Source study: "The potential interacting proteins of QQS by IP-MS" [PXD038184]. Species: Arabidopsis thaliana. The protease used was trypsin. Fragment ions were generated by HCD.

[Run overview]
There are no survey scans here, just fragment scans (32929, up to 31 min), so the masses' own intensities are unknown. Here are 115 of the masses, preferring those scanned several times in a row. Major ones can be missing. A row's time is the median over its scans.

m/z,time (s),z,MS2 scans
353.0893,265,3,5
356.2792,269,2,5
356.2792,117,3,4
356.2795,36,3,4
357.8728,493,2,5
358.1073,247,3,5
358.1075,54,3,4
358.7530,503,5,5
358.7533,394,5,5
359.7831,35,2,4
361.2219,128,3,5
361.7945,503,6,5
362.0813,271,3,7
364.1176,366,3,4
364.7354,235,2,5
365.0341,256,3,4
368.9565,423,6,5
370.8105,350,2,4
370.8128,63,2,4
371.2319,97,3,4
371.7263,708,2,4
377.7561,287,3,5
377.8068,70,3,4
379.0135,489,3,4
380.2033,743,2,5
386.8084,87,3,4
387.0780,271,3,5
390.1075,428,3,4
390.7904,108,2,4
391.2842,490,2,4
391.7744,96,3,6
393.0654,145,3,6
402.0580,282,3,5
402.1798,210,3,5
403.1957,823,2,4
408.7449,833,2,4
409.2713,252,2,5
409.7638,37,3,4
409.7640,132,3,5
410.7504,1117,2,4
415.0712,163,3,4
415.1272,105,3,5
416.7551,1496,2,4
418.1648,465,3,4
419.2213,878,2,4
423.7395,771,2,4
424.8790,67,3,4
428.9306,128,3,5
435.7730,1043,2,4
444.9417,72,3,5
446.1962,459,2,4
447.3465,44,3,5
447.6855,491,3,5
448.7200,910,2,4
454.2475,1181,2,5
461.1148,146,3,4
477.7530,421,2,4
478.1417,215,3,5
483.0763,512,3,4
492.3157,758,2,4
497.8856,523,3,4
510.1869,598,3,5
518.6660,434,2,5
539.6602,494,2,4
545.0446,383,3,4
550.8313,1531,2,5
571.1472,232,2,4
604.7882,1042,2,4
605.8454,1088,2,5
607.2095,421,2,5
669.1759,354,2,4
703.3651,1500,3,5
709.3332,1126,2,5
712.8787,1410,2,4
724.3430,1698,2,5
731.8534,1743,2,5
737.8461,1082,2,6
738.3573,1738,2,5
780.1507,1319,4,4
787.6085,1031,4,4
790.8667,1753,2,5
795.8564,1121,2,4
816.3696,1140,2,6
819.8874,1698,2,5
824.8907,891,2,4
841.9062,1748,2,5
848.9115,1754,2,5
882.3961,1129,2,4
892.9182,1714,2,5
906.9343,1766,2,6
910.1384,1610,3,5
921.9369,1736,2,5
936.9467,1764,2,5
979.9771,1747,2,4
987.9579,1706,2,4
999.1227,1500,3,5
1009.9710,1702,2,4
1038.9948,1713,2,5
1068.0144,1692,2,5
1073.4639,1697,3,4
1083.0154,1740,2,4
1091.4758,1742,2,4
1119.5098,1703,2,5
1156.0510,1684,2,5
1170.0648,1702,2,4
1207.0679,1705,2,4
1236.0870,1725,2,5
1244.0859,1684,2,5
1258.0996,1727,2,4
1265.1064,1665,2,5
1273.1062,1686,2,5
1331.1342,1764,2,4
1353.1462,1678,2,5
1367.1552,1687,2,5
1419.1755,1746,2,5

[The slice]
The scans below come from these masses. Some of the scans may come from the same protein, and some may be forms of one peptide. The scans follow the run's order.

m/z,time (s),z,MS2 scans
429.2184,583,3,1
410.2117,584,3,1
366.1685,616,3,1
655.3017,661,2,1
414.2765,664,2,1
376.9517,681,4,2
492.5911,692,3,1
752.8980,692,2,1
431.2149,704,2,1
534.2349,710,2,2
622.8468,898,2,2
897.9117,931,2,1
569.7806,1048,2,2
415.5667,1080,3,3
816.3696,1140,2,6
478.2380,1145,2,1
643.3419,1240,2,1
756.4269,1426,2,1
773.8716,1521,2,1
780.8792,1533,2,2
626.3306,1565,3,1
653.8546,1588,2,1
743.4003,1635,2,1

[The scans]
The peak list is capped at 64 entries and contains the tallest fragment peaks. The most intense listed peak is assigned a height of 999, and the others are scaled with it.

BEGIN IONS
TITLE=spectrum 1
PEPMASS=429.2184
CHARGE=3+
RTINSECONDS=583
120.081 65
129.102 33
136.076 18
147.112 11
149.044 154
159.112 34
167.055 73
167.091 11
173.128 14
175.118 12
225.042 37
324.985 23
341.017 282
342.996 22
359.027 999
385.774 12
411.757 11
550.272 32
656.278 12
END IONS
Candidate sequences:
#1 SVAYNEH[Carbamidomethyl]RPR [20%]
#2 SVAYNE[Carbamidomethyl]HRPR [10%]
Matched peaks for the first candidate:
- 136.076: imm Y
- 159.112: a2
- 175.118: y1
- 550.272: y8++

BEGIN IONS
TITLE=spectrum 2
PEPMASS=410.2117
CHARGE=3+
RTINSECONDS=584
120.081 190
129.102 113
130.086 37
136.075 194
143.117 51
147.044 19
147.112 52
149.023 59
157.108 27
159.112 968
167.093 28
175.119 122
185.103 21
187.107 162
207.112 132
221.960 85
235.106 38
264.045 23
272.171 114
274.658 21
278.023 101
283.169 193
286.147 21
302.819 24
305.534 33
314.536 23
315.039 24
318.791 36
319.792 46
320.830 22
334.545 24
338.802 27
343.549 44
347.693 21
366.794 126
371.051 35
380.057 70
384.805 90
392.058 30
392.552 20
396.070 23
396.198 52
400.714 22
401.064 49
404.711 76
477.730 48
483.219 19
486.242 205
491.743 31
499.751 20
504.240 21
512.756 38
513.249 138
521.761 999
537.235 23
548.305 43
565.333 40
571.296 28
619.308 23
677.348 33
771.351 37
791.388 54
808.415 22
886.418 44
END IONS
Candidate sequences:
#1 SVAYNEHRPR [99%]
Matched peaks:
- 136.075: imm Y
- 157.108: y1-H2O
- 159.112: a2
- 175.119: y1
- 187.107: b2
- 207.112: int. AY-CO
- 235.106: int. AY
- 272.171: y2
- 274.658: y4-NH3++
- 283.169: y4++
- 347.693: y5++
- 396.198: y6-NH3++
- 404.711: y6++
- 477.730: y7-NH3++
- 486.242: y7++
- 512.756: y8-H2O++
- 513.249: y8-NH3++
- 521.761: y8++
- 548.305: y4-NH3
- 565.333: y4
- 571.296: y9++
- 677.348: y5-NH3
- 791.388: y6-NH3
- 808.415: y6

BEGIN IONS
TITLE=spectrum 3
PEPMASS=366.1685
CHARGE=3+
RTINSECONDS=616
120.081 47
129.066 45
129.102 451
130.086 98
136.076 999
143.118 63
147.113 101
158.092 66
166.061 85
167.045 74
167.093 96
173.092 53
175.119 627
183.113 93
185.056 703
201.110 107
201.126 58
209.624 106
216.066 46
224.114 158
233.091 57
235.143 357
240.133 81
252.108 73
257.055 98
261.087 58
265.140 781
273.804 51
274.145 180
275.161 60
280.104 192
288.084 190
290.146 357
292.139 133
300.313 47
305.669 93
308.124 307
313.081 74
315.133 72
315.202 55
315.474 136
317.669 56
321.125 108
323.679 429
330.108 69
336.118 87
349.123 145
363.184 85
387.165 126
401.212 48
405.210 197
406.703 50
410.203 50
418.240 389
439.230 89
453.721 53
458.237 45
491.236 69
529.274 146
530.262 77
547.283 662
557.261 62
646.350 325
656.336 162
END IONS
Candidate sequences:
#1 DD[Carbamidomethyl]YVEKDR [40%]
#2 [Carbamidomethyl]-DDYVEKDR [30%]
#3 D[Carbamidomethyl]DYVEKDR [5%]
Matched peaks for the first candidate:
- 136.076: imm Y
- 158.092: y1-NH3
- 175.119: y1
- 201.110: y3-NH3++
- 209.624: y3++
- 265.140: y4-H2O++
- 274.145: y4++
- 288.084: b2
- 290.146: y2
- 308.124: int. D[Carbamidomethyl]Y-CO
- 323.679: y5++
- 336.118: int. D[Carbamidomethyl]Y
- 401.212: y3-NH3
- 405.210: y6++
- 418.240: y3
- 491.236: y7++
- 529.274: y4-H2O
- 530.262: y4-NH3
- 547.283: y4
- 646.350: y5

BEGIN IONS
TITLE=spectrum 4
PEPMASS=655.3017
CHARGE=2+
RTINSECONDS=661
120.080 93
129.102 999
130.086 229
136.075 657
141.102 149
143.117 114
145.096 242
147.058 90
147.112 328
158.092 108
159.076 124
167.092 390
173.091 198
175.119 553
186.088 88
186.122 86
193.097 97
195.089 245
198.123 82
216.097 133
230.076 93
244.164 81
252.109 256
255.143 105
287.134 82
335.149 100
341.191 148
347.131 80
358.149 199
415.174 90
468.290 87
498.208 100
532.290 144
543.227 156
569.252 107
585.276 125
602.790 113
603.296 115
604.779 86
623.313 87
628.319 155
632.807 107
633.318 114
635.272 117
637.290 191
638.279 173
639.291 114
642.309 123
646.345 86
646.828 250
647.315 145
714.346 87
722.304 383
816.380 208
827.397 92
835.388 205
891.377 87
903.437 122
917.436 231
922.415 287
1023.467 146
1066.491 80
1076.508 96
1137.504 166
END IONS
Candidate sequences:
#1 TANTSLSHYC[Carbamidomethyl]R [99%]
Matched peaks:
- 136.075: imm Y
- 145.096: a2
- 158.092: y1-NH3
- 173.091: b2
- 175.119: y1
- 287.134: b3
- 335.149: y2
- 498.208: y3
- 569.252: y9++
- 604.779: y10++
- 635.272: y4
- 722.304: y5
- 835.388: y6
- 922.415: y7
- 1023.467: y8
- 1137.504: y9

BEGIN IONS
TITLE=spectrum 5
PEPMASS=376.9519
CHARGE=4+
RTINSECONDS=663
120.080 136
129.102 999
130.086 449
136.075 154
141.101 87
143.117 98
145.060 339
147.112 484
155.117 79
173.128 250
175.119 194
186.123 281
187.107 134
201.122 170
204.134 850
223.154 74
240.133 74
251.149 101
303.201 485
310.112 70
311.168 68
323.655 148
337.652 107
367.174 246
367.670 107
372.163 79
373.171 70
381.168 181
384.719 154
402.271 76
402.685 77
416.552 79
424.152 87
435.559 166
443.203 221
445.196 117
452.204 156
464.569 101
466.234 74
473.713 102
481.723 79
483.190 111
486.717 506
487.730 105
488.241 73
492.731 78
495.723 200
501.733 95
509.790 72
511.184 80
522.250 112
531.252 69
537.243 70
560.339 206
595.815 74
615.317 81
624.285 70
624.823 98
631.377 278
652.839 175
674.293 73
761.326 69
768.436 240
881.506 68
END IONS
Candidate sequences:
#1 LSGGD[Carbamidomethyl]HIHAGTVVGK [50%]
#2 LSGGDH[Carbamidomethyl]IHAGTVVGK [25%]
#3 [Carbamidomethyl]-LSGGDHIHAGTVVGK [10%]
Matched peaks for the first candidate:
- 129.102: y1-H2O
- 130.086: y1-NH3
- 145.060: int. SG
- 147.112: y1
- 173.128: a2
- 186.123: y2-H2O
- 187.107: y2-NH3
- 201.122: b2
- 204.134: y2
- 223.154: int. HI-CO
- 240.133: b3-H2O
- 251.149: int. HI
- 303.201: y3
- 310.112: int. D[Carbamidomethyl]H
- 384.719: y8++
- 402.271: y4
- 416.552: y12+++
- 435.559: y13+++
- 464.569: y14+++
- 492.731: b10-H2O++
- 501.733: b10++
- 509.790: y10++
- 560.339: y6
- 595.815: y11++
- 615.317: y12-H2O++
- 631.377: y7
- 652.839: y13++
- 768.436: y8
- 881.506: y9

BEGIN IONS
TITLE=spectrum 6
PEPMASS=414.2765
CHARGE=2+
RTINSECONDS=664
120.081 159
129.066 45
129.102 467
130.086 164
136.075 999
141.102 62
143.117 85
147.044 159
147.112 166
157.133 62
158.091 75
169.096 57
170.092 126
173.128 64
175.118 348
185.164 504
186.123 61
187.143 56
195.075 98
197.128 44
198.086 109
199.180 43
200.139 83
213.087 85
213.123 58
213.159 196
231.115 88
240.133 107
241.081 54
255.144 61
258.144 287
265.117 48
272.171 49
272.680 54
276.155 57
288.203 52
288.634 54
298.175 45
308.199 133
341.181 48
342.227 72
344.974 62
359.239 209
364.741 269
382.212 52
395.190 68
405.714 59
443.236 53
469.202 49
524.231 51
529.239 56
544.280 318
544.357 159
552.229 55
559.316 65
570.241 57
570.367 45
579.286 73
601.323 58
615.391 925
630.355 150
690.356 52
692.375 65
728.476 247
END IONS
Candidate sequences:
#1 VLAK[Carbamidomethyl]ALR [90%]
Matched peaks:
- 158.091: y1-NH3
- 175.118: y1
- 185.164: a2
- 213.159: b2
- 272.680: y4++
- 288.203: y2
- 308.199: y5++
- 359.239: y3
- 364.741: y6++
- 544.357: y4
- 615.391: y5
- 728.476: y6

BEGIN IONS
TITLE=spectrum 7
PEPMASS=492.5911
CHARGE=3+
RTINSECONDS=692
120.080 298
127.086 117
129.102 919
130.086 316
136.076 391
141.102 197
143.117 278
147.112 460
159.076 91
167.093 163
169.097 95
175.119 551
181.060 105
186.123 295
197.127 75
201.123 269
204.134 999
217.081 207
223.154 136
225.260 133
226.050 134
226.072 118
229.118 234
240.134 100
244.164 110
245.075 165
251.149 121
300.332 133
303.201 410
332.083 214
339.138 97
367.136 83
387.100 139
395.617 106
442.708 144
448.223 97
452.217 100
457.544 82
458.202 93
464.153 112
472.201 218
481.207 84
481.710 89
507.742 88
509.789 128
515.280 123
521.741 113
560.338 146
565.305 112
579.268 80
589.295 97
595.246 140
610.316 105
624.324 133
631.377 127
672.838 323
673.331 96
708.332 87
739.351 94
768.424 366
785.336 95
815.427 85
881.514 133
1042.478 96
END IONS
Candidate sequences:
#1 [Formyl]-LSGGDHIHAGTVVGK [85%]
Matched peaks:
- 129.102: y1-H2O
- 130.086: y1-NH3
- 147.112: y1
- 186.123: y2-H2O
- 201.123: a2
- 204.134: y2
- 229.118: b2
- 303.201: y3
- 367.136: int. GGDH
- 509.789: y10++
- 560.338: y6
- 595.246: b6
- 624.324: y13++
- 631.377: y7
- 708.332: b7
- 768.424: y8
- 881.514: y9

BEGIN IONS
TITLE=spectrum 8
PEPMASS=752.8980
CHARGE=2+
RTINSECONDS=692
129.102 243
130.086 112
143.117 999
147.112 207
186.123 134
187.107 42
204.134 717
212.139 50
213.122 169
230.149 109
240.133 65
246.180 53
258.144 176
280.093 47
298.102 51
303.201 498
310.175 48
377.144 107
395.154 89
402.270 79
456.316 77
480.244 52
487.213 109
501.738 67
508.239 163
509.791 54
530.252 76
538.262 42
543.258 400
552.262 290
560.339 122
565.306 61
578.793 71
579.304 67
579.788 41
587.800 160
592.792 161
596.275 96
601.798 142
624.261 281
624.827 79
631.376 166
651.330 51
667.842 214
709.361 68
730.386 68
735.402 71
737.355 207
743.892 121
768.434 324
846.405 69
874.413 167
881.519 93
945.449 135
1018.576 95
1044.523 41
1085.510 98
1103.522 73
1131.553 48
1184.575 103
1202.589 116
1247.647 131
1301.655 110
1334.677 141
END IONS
Relative to scan 7, this peptide measures about 29.03 Da heavier. Recurring here: that scan's y1, y2, y3, y6, y7, y8, y9 and y10++. Shifted by that mass: that scan's b2 to 258.144, b7 to 737.355.
Candidate sequences:
#1 [Carbamidomethyl]-LSGGDHIHAGTVVGK [85%]
Matched peaks:
- 129.102: y1-H2O
- 130.086: y1-NH3
- 143.117: a1
- 147.112: y1
- 186.123: y2-H2O
- 187.107: y2-NH3
- 204.134: y2
- 230.149: a2
- 240.133: b2-H2O
- 258.144: b2
- 303.201: y3
- 402.270: y4
- 487.213: b5
- 501.738: b10++
- 509.791: y10++
- 543.258: b11-H2O++
- 552.262: b11++
- 560.339: y6
- 592.792: b12-H2O++
- 601.798: b12++
- 631.376: y7
- 651.330: b13++
- 667.842: y14++
- 709.361: a7
- 737.355: b7
- 743.892: precursor-H2O++
- 768.434: y8
- 874.413: b8
- 881.519: y9
- 945.449: b9
- 1018.576: y10
- 1085.510: b11-H2O
- 1103.522: b11
- 1184.575: b12-H2O
- 1202.589: b12
- 1247.647: y13
- 1301.655: b13
- 1334.677: y14

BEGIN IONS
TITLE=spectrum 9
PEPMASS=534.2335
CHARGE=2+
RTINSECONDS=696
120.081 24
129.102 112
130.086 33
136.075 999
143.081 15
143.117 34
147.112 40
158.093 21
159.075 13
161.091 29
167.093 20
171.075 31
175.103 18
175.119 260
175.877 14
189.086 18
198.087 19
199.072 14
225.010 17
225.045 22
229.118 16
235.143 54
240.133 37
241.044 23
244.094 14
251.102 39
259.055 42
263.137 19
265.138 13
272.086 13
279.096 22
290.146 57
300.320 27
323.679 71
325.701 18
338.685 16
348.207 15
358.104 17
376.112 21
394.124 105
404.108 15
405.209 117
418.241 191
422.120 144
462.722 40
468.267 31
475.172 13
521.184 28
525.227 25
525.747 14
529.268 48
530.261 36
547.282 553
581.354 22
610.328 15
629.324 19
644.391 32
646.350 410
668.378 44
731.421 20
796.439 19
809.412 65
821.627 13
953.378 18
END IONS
Candidate sequences:
#1 [Formyl]-DDYVEKDR [90%]
Matched peaks:
- 136.075: imm Y
- 158.093: y1-NH3
- 175.119: y1
- 229.118: int. VE
- 235.143: int. YV-CO
- 241.044: b2-H2O
- 251.102: int. DY-CO
- 259.055: b2
- 263.137: int. YV
- 265.138: y4-H2O++
- 279.096: int. DY
- 290.146: y2
- 323.679: y5++
- 394.124: a3
- 404.108: b3-H2O
- 405.209: y6++
- 418.241: y3
- 422.120: b3
- 462.722: y7++
- 521.184: b4
- 525.227: precursor-H2O++
- 529.268: y4-H2O
- 530.261: y4-NH3
- 547.282: y4
- 629.324: y5-NH3
- 646.350: y5
- 809.412: y6

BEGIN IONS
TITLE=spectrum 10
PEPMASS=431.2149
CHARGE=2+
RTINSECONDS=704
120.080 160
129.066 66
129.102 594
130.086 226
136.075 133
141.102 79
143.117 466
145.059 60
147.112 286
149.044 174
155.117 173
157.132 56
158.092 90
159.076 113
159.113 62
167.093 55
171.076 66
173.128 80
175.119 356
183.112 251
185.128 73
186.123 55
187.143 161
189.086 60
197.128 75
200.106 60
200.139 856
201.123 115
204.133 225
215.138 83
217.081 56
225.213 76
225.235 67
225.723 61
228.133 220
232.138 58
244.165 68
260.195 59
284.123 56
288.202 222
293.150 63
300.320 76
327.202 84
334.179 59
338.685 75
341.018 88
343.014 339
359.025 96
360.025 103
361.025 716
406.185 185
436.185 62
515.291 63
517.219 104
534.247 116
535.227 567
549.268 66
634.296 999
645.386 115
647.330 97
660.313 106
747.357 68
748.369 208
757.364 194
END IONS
Candidate sequences:
#1 NLVEC[Propionamide]GR [90%]
Matched peaks:
- 158.092: y1-NH3
- 175.119: y1
- 200.139: a2
- 228.133: b2
- 232.138: y2
- 327.202: b3
- 406.185: y3
- 517.219: y4-H2O
- 535.227: y4
- 634.296: y5

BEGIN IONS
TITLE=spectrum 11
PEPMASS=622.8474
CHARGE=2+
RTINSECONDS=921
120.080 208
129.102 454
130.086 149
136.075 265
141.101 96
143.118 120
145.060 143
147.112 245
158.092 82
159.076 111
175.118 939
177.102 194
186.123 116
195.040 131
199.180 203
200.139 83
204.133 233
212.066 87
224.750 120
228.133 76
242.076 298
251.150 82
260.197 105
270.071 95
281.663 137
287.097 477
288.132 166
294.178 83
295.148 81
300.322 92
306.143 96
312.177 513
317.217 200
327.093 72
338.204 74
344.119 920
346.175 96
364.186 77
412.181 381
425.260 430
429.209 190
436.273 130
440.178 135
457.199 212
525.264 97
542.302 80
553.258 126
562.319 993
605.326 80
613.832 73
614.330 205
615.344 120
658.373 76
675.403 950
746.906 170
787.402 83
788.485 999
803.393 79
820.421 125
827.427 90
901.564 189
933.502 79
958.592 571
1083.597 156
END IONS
Candidate sequences:
#1 [Carbamidomethyl]-DNGLLLHIHR [45%]
#2 D[Carbamidomethyl]NGLLLHIHR [25%]
Matched peaks for the first candidate:
- 145.060: a1
- 158.092: y1-NH3
- 175.118: y1
- 251.150: int. LH
- 270.071: b2-NH3
- 287.097: b2
- 295.148: y2-NH3
- 312.177: y2
- 327.093: b3-NH3
- 338.204: y5++
- 344.119: b3
- 425.260: y3
- 429.209: a4
- 440.178: b4-NH3
- 457.199: b4
- 553.258: b5-NH3
- 562.319: y4
- 613.832: precursor-H2O++
- 614.330: precursor-NH3++
- 658.373: y5-NH3
- 675.403: y5
- 788.485: y6
- 803.393: b7-NH3
- 820.421: b7
- 901.564: y7
- 933.502: b8
- 958.592: y8

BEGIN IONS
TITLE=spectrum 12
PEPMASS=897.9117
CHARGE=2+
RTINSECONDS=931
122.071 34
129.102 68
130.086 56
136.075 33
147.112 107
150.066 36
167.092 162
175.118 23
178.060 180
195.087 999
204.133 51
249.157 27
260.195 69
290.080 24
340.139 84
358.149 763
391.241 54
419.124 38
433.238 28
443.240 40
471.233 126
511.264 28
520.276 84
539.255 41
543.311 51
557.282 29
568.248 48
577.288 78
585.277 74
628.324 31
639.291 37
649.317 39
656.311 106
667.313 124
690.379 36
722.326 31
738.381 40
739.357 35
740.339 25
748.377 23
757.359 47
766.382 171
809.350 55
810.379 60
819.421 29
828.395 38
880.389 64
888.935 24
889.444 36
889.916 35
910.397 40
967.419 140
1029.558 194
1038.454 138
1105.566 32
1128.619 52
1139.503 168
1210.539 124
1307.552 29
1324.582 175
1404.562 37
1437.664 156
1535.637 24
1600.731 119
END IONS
Candidate sequences:
#1 GHYLNATAGTC[Carbamidomethyl]EEMIK [50%]
#2 GHYLNATAGTC[Carbamidomethyl]EEMLK [50%]
Matched peaks for the first candidate:
- 129.102: y1-H2O
- 130.086: y1-NH3
- 136.075: imm Y
- 147.112: y1
- 167.092: a2
- 195.087: b2
- 260.195: y2
- 290.080: int. C[Carbamidomethyl]E
- 340.139: b3-H2O
- 358.149: b3
- 419.124: int. C[Carbamidomethyl]EE
- 443.240: a4
- 471.233: b4
- 520.276: y4
- 557.282: a5
- 568.248: b5-NH3
- 585.277: b5
- 639.291: b6-NH3
- 649.317: y5
- 656.311: b6
- 740.339: b7-NH3
- 757.359: b7
- 809.350: y6
- 810.379: b8-H2O
- 828.395: b8
- 910.397: y7
- 967.419: y8
- 1038.454: y9
- 1139.503: y10
- 1210.539: y11
- 1307.552: y12-NH3
- 1324.582: y12
- 1437.664: y13
- 1600.731: y14

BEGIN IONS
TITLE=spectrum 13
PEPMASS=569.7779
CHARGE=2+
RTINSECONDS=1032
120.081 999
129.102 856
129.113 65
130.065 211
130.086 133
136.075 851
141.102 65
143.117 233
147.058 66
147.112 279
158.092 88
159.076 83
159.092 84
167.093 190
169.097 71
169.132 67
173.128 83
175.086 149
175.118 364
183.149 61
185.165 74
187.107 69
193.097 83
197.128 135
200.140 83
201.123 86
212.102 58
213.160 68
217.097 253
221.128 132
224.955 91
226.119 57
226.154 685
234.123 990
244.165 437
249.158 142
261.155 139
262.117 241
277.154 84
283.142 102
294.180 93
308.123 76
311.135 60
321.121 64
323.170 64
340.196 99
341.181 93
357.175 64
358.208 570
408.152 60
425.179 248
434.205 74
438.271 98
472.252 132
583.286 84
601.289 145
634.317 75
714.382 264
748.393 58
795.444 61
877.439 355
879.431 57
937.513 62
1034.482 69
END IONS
Candidate sequences:
#1 NFYLENPKN [99%]
Matched peaks:
- 120.081: imm F
- 136.075: imm Y
- 212.102: int. NP
- 226.154: int. PK
- 234.123: a2
- 249.158: int. YL-CO
- 261.155: y2
- 262.117: b2
- 277.154: int. YL
- 340.196: y3-H2O
- 341.181: y3-NH3
- 357.175: int. LEN
- 358.208: y3
- 408.152: b3-NH3
- 425.179: b3
- 472.252: y4
- 583.286: y5-H2O
- 601.289: y5
- 714.382: y6
- 877.439: y7

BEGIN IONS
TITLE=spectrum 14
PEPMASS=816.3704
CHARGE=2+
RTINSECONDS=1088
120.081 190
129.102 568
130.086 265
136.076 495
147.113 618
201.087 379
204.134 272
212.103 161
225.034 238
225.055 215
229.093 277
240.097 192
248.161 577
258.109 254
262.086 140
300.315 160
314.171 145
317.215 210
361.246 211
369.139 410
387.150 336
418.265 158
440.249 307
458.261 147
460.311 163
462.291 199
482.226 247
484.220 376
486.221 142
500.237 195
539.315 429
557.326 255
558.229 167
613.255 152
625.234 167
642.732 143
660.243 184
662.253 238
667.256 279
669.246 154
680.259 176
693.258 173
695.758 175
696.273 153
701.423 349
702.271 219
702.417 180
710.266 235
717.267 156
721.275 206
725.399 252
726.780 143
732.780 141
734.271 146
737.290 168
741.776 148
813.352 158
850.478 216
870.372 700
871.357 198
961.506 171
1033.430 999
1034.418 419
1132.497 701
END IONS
Candidate sequences:
#1 EGAEIVYGAEEC[Propionamide]YK [75%]
Matched peaks:
- 129.102: y1-H2O
- 130.086: y1-NH3
- 136.076: imm Y
- 147.113: y1
- 240.097: b3-H2O
- 258.109: b3
- 314.171: int. AEI
- 369.139: b4-H2O
- 387.150: b4
- 482.226: b5-H2O
- 484.220: y3
- 500.237: b5
- 558.229: y9-NH3++
- 613.255: y4
- 813.352: y6
- 870.372: y7
- 1033.430: y8
- 1132.497: y9

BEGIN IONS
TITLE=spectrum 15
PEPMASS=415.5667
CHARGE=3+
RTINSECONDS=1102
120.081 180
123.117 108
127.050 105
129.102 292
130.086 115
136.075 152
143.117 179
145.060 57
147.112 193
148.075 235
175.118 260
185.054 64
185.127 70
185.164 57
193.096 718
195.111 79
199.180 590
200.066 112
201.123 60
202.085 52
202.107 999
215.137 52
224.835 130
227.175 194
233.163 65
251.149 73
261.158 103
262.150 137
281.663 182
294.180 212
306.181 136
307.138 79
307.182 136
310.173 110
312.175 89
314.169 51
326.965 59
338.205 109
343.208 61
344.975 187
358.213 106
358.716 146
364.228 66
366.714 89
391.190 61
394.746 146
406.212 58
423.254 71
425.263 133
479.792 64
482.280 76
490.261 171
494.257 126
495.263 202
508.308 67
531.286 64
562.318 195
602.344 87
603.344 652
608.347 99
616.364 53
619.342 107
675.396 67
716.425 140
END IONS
Candidate sequences:
#1 [Carbamidomethyl]-DNGLLLHIHR [15%]
#2 D[Carbamidomethyl]NGLLLHIHR [10%]
Matched peaks for the first candidate:
- 145.060: a1
- 175.118: y1
- 281.663: y4++
- 312.175: y2
- 338.205: y5++
- 358.213: y9+++
- 394.746: y6++
- 425.263: y3
- 479.792: y8++
- 562.318: y4
- 675.396: y5

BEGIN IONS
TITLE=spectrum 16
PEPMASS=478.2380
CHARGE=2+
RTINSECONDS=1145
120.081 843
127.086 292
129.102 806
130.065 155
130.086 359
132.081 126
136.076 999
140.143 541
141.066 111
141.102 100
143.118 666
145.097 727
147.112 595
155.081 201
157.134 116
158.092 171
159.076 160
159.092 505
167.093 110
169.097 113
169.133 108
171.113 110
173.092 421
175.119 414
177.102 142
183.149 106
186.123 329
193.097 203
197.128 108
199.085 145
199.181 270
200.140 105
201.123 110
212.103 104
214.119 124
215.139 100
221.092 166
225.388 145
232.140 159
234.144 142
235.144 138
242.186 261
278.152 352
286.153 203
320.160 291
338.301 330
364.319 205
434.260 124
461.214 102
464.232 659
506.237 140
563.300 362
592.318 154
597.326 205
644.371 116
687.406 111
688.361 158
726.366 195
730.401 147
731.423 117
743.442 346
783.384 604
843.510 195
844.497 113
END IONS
Candidate sequences:
#1 ATGYVWMK [99%]
Matched peaks:
- 129.102: y1-H2O
- 130.086: y1-NH3
- 136.076: imm Y
- 145.097: a2
- 147.112: y1
- 155.081: b2-H2O
- 159.092: imm W
- 173.092: b2
- 212.103: b3-H2O
- 278.152: y2
- 320.160: int. GYV
- 464.232: y3
- 506.237: int. GYVW
- 563.300: y4
- 726.366: y5
- 783.384: y6

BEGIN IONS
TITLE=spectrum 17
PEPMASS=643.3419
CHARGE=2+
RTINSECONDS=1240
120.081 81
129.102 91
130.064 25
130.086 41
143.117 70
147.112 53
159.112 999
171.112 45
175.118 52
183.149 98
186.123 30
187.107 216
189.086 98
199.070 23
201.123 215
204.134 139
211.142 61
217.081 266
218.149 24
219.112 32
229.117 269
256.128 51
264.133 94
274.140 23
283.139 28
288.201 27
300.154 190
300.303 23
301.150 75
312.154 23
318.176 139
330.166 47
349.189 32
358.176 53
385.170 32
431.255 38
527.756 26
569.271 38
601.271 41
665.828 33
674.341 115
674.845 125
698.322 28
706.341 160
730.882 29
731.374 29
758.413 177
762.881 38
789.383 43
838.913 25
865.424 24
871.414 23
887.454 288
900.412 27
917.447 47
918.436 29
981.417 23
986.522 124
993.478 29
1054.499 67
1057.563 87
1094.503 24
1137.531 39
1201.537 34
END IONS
Candidate sequences:
#1 DLAVEGNE[Carbamidomethyl]IIR [70%]
Matched peaks:
- 175.118: y1
- 201.123: a2
- 229.117: b2
- 288.201: y2
- 300.154: b3
- 758.413: y6
- 887.454: y7
- 986.522: y8
- 1057.563: y9

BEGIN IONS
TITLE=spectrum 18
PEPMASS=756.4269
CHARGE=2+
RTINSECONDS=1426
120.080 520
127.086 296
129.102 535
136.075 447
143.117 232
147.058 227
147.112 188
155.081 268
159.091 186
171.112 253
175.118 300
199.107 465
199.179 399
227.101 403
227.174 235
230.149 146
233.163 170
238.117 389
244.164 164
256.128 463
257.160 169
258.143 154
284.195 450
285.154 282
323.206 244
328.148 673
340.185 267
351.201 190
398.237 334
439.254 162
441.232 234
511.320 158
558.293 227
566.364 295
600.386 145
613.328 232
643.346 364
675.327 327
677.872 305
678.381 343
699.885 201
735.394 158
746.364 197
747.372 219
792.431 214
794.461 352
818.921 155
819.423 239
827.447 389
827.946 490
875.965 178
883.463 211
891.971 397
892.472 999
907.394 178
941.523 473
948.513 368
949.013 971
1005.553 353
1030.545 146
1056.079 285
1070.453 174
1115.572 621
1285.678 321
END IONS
Candidate sequences:
#1 ILGIC[Propionamide]FGHQIIAR [90%]
Matched peaks:
- 120.080: imm F
- 175.118: y1
- 199.179: a2
- 227.174: b2
- 284.195: b3
- 558.293: y9++
- 600.386: y5
- 643.346: y11++
- 699.885: y12++
- 794.461: y7
- 941.523: y8
- 1115.572: y9
- 1285.678: y11

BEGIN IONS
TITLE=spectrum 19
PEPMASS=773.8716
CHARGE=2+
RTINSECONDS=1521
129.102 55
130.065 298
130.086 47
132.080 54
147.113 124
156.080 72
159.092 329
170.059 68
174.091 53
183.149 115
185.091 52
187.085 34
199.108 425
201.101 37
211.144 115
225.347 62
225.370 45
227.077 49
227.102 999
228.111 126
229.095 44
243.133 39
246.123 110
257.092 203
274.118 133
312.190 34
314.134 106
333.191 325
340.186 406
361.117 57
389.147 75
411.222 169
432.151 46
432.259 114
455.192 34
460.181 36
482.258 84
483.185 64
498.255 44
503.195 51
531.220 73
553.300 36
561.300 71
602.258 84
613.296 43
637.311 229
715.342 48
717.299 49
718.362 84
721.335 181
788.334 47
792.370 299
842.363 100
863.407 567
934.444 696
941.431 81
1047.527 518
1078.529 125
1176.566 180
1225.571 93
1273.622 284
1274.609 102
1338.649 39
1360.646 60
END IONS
Candidate sequences:
#1 WSPELAAAC[Carbamidomethyl]EVWK [99%]
Matched peaks:
- 129.102: y1-H2O
- 130.086: y1-NH3
- 147.113: y1
- 159.092: imm W
- 185.091: int. SP
- 199.108: int. PE-CO
- 227.102: int. PE
- 243.133: int. EL
- 246.123: a2
- 274.118: b2
- 314.134: int. SPE
- 333.191: y2
- 340.186: int. PEL
- 361.117: int. AC[Carbamidomethyl]E
- 389.147: int. C[Carbamidomethyl]EV
- 411.222: int. PELA
- 432.151: int. AAC[Carbamidomethyl]E
- 432.259: y3
- 482.258: int. PELAA
- 553.300: int. PELAAA
- 561.300: y4
- 613.296: b5
- 637.311: y11++
- 721.335: y5
- 792.370: y6
- 863.407: y7
- 934.444: y8
- 1047.527: y9
- 1176.566: y10
- 1273.622: y11
- 1360.646: y12

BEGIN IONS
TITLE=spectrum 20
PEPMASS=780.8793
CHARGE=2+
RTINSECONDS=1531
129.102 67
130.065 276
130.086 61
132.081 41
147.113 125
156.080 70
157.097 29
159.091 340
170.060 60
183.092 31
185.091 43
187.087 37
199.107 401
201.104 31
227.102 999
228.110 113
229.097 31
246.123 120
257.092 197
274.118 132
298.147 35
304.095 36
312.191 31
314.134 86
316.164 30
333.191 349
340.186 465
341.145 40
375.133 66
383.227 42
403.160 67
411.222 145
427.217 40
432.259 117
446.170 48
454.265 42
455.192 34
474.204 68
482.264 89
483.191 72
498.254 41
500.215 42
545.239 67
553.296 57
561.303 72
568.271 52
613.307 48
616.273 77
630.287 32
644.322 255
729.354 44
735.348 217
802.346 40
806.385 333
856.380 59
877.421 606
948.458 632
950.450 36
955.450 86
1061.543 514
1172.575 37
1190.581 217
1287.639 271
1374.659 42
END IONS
Against scan 19, this peptide measures about 14.02 Da heavier. Shared peaks include that scan's b2, y1, y2, y3 and y4. Shifted by that mass: scan 19's y5 to 735.348, y6 to 806.385, y7 to 877.421, y8 to 948.458, y9 to 1061.543.
Candidate sequences:
#1 WSPELAAAC[Propionamide]EVWK [90%]
Matched peaks:
- 129.102: y1-H2O
- 130.086: y1-NH3
- 147.113: y1
- 157.097: int. SP-CO
- 159.091: imm W
- 185.091: int. SP
- 199.107: int. PE-CO
- 227.102: int. PE
- 246.123: a2
- 274.118: b2
- 304.095: int. C[Propionamide]E
- 314.134: int. SPE
- 316.164: y2-NH3
- 333.191: y2
- 340.186: int. PEL
- 375.133: int. AC[Propionamide]E
- 411.222: int. PELA
- 427.217: int. SPEL
- 432.259: y3
- 446.170: int. AAC[Propionamide]E
- 474.204: int. AC[Propionamide]EV
- 482.264: int. PELAA
- 500.215: b4
- 553.296: int. PELAAA
- 561.303: y4
- 644.322: y11++
- 735.348: y5
- 806.385: y6
- 877.421: y7
- 948.458: y8
- 1061.543: y9
- 1172.575: y10-H2O
- 1190.581: y10
- 1287.639: y11
- 1374.659: y12

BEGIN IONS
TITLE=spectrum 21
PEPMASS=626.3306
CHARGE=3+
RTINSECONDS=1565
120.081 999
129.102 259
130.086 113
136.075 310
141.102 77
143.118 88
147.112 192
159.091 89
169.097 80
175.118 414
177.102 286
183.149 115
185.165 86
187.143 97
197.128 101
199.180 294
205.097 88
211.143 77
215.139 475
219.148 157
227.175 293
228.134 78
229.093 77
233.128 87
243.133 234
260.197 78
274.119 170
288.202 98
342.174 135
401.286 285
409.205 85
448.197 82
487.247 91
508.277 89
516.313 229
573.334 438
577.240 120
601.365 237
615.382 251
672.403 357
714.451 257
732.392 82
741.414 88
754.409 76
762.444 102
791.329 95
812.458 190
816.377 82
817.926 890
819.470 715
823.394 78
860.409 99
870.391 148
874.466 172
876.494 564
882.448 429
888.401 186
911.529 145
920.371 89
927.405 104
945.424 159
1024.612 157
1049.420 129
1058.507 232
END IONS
Candidate sequences:
#1 LEGDRESTLGFVD[Carbamidomethyl]LLR [70%]
Matched peaks:
- 120.081: imm F
- 175.118: y1
- 177.102: int. GF-CO
- 199.180: int. LL-CO
- 205.097: int. GF
- 215.139: a2
- 227.175: int. LL
- 243.133: b2
- 288.202: y2
- 401.286: y3
- 573.334: y4
- 672.403: y5
- 817.926: y14++
- 819.470: y6
- 860.409: a8
- 870.391: b8-H2O
- 876.494: y7
- 882.448: y15++
- 888.401: b8
- 1058.507: b10

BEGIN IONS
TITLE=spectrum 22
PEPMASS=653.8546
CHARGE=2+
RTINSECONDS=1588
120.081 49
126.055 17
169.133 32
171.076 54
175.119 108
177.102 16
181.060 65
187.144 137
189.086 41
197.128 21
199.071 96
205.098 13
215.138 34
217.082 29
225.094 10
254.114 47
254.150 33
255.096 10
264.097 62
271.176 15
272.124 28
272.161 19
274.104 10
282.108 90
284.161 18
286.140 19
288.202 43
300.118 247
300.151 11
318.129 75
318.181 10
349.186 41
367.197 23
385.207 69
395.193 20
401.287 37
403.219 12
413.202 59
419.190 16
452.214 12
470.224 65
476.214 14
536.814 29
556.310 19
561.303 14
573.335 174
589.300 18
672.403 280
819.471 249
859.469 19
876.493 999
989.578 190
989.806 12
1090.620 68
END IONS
Candidate sequences:
#1 ESTLGFVD[Carbamidomethyl]LLR [90%]
Matched peaks:
- 120.081: imm F
- 175.119: y1
- 177.102: int. GF-CO
- 187.144: int. TL-CO
- 189.086: a2
- 197.128: int. TL-H2O
- 199.071: b2-H2O
- 205.098: int. GF
- 215.138: int. TL
- 217.082: b2
- 254.150: int. TLG-H2O
- 271.176: y2-NH3
- 272.124: int. VD[Carbamidomethyl]
- 272.161: int. TLG
- 286.140: int. D[Carbamidomethyl]L
- 288.202: y2
- 300.118: b3-H2O
- 318.129: b3
- 318.181: int. LGF
- 385.207: int. VD[Carbamidomethyl]L
- 401.287: y3
- 413.202: b4-H2O
- 419.190: int. FVD[Carbamidomethyl]
- 470.224: b5-H2O
- 476.214: int. GFVD[Carbamidomethyl]
- 536.814: y9-H2O++
- 556.310: y4-NH3
- 573.335: y4
- 672.403: y5
- 819.471: y6
- 859.469: y7-NH3
- 876.493: y7
- 989.578: y8
- 1090.620: y9

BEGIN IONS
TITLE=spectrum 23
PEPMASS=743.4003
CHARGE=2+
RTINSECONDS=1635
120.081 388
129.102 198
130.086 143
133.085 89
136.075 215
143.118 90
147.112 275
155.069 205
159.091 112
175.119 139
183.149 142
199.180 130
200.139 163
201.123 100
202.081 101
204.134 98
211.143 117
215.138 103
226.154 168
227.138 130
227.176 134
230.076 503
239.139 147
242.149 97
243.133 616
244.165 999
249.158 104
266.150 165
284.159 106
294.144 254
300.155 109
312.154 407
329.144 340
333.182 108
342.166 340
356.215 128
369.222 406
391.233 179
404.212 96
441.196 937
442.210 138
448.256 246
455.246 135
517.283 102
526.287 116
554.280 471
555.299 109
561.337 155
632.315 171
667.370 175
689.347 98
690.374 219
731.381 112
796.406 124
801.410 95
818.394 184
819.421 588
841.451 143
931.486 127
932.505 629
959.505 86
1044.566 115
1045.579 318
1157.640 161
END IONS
Candidate sequences:
#1 [Gln->pyro-Glu]-QSLELLEELGFPK [90%]
Matched peaks:
- 120.081: imm F
- 129.102: y1-H2O
- 130.086: y1-NH3
- 147.112: y1
- 199.180: int. LL-CO
- 201.123: int. SL
- 215.138: int. LE-CO
- 226.154: y2-H2O
- 227.138: y2-NH3
- 227.176: int. LL
- 243.133: int. LE
- 244.165: y2
- 284.159: a3
- 294.144: b3-H2O
- 300.155: int. ELG
- 312.154: b3
- 356.215: int. LEL
- 391.233: y3
- 441.196: b4
- 448.256: y4
- 526.287: a5
- 554.280: b5
- 561.337: y5
- 690.374: y6
- 796.406: b7
- 801.410: y7-H2O
- 819.421: y7
- 932.505: y8

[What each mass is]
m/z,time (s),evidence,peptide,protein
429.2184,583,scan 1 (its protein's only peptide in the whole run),SVAYNEH[Carbamidomethyl]RPR (only a guess),"CLPR3, if the peptide is right (rests on one peptide)"
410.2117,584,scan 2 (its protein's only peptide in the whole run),SVAYNEHRPR,CLPR3 (rests on one peptide)
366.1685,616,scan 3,DD[Carbamidomethyl]YVEKDR (only a guess),"rbcL, if the peptide is right"
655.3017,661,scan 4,TANTSLSHYC[Carbamidomethyl]R,rbcL
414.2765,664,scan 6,VLAK[Carbamidomethyl]ALR,rbcL
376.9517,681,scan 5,LSGGD[Carbamidomethyl]HIHAGTVVGK (site uncertain),rbcL
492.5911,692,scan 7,[Formyl]-LSGGDHIHAGTVVGK,rbcL
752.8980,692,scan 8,[Carbamidomethyl]-LSGGDHIHAGTVVGK,rbcL
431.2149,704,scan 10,NLVEC[Propionamide]GR,T19F6.7
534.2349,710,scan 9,[Formyl]-DDYVEKDR,rbcL
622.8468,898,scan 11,[Carbamidomethyl]-DNGLLLHIHR (only a guess),"rbcL, if the peptide is right"
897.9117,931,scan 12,GHYLNATAGTC[Carbamidomethyl]EEMIK (I or L uncertain),rbcL (or a close relative)
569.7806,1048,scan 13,NFYLENPKN,T19F6.7
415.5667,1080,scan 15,[Carbamidomethyl]-DNGLLLHIHR (only a guess),"rbcL, if the peptide is right"
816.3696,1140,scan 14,EGAEIVYGAEEC[Propionamide]YK (uncertain),"T19F6.7, if the peptide is right"
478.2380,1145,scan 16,ATGYVWMK,T19F6.7
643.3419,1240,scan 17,DLAVEGNE[Carbamidomethyl]IIR (uncertain),"rbcL, if the peptide is right"
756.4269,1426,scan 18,ILGIC[Propionamide]FGHQIIAR,GGP1
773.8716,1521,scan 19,WSPELAAAC[Carbamidomethyl]EVWK,rbcL
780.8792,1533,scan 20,WSPELAAAC[Propionamide]EVWK,rbcL
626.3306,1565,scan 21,LEGDRESTLGFVD[Carbamidomethyl]LLR (uncertain),"rbcL, if the peptide is right"
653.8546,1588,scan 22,ESTLGFVD[Carbamidomethyl]LLR,rbcL
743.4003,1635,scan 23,[Gln->pyro-Glu]-QSLELLEELGFPK,T19F6.7

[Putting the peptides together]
- Scans 4, 5, 6, 7, 8, 9, 12, 19, 20 and 22: 7 peptides of Ribulose bisphosphate carboxylase large chain (rbcL, O03042). These scans cover residues 237-252, 275-285, 313-334, 340-358 and 451-463 of its 479 residues. 1 of the peptides could also come from a close relative. Scans 3, 11, 15, 17 and 21 may belong here too.
- Scans 10, 13, 16 and 23: 4 peptides of T19F6.7 protein (T19F6.7, O22978). These scans cover residues 28-40, 47-53, 56-63 and 149-157 of its 157 residues. Scan 14 may belong here too.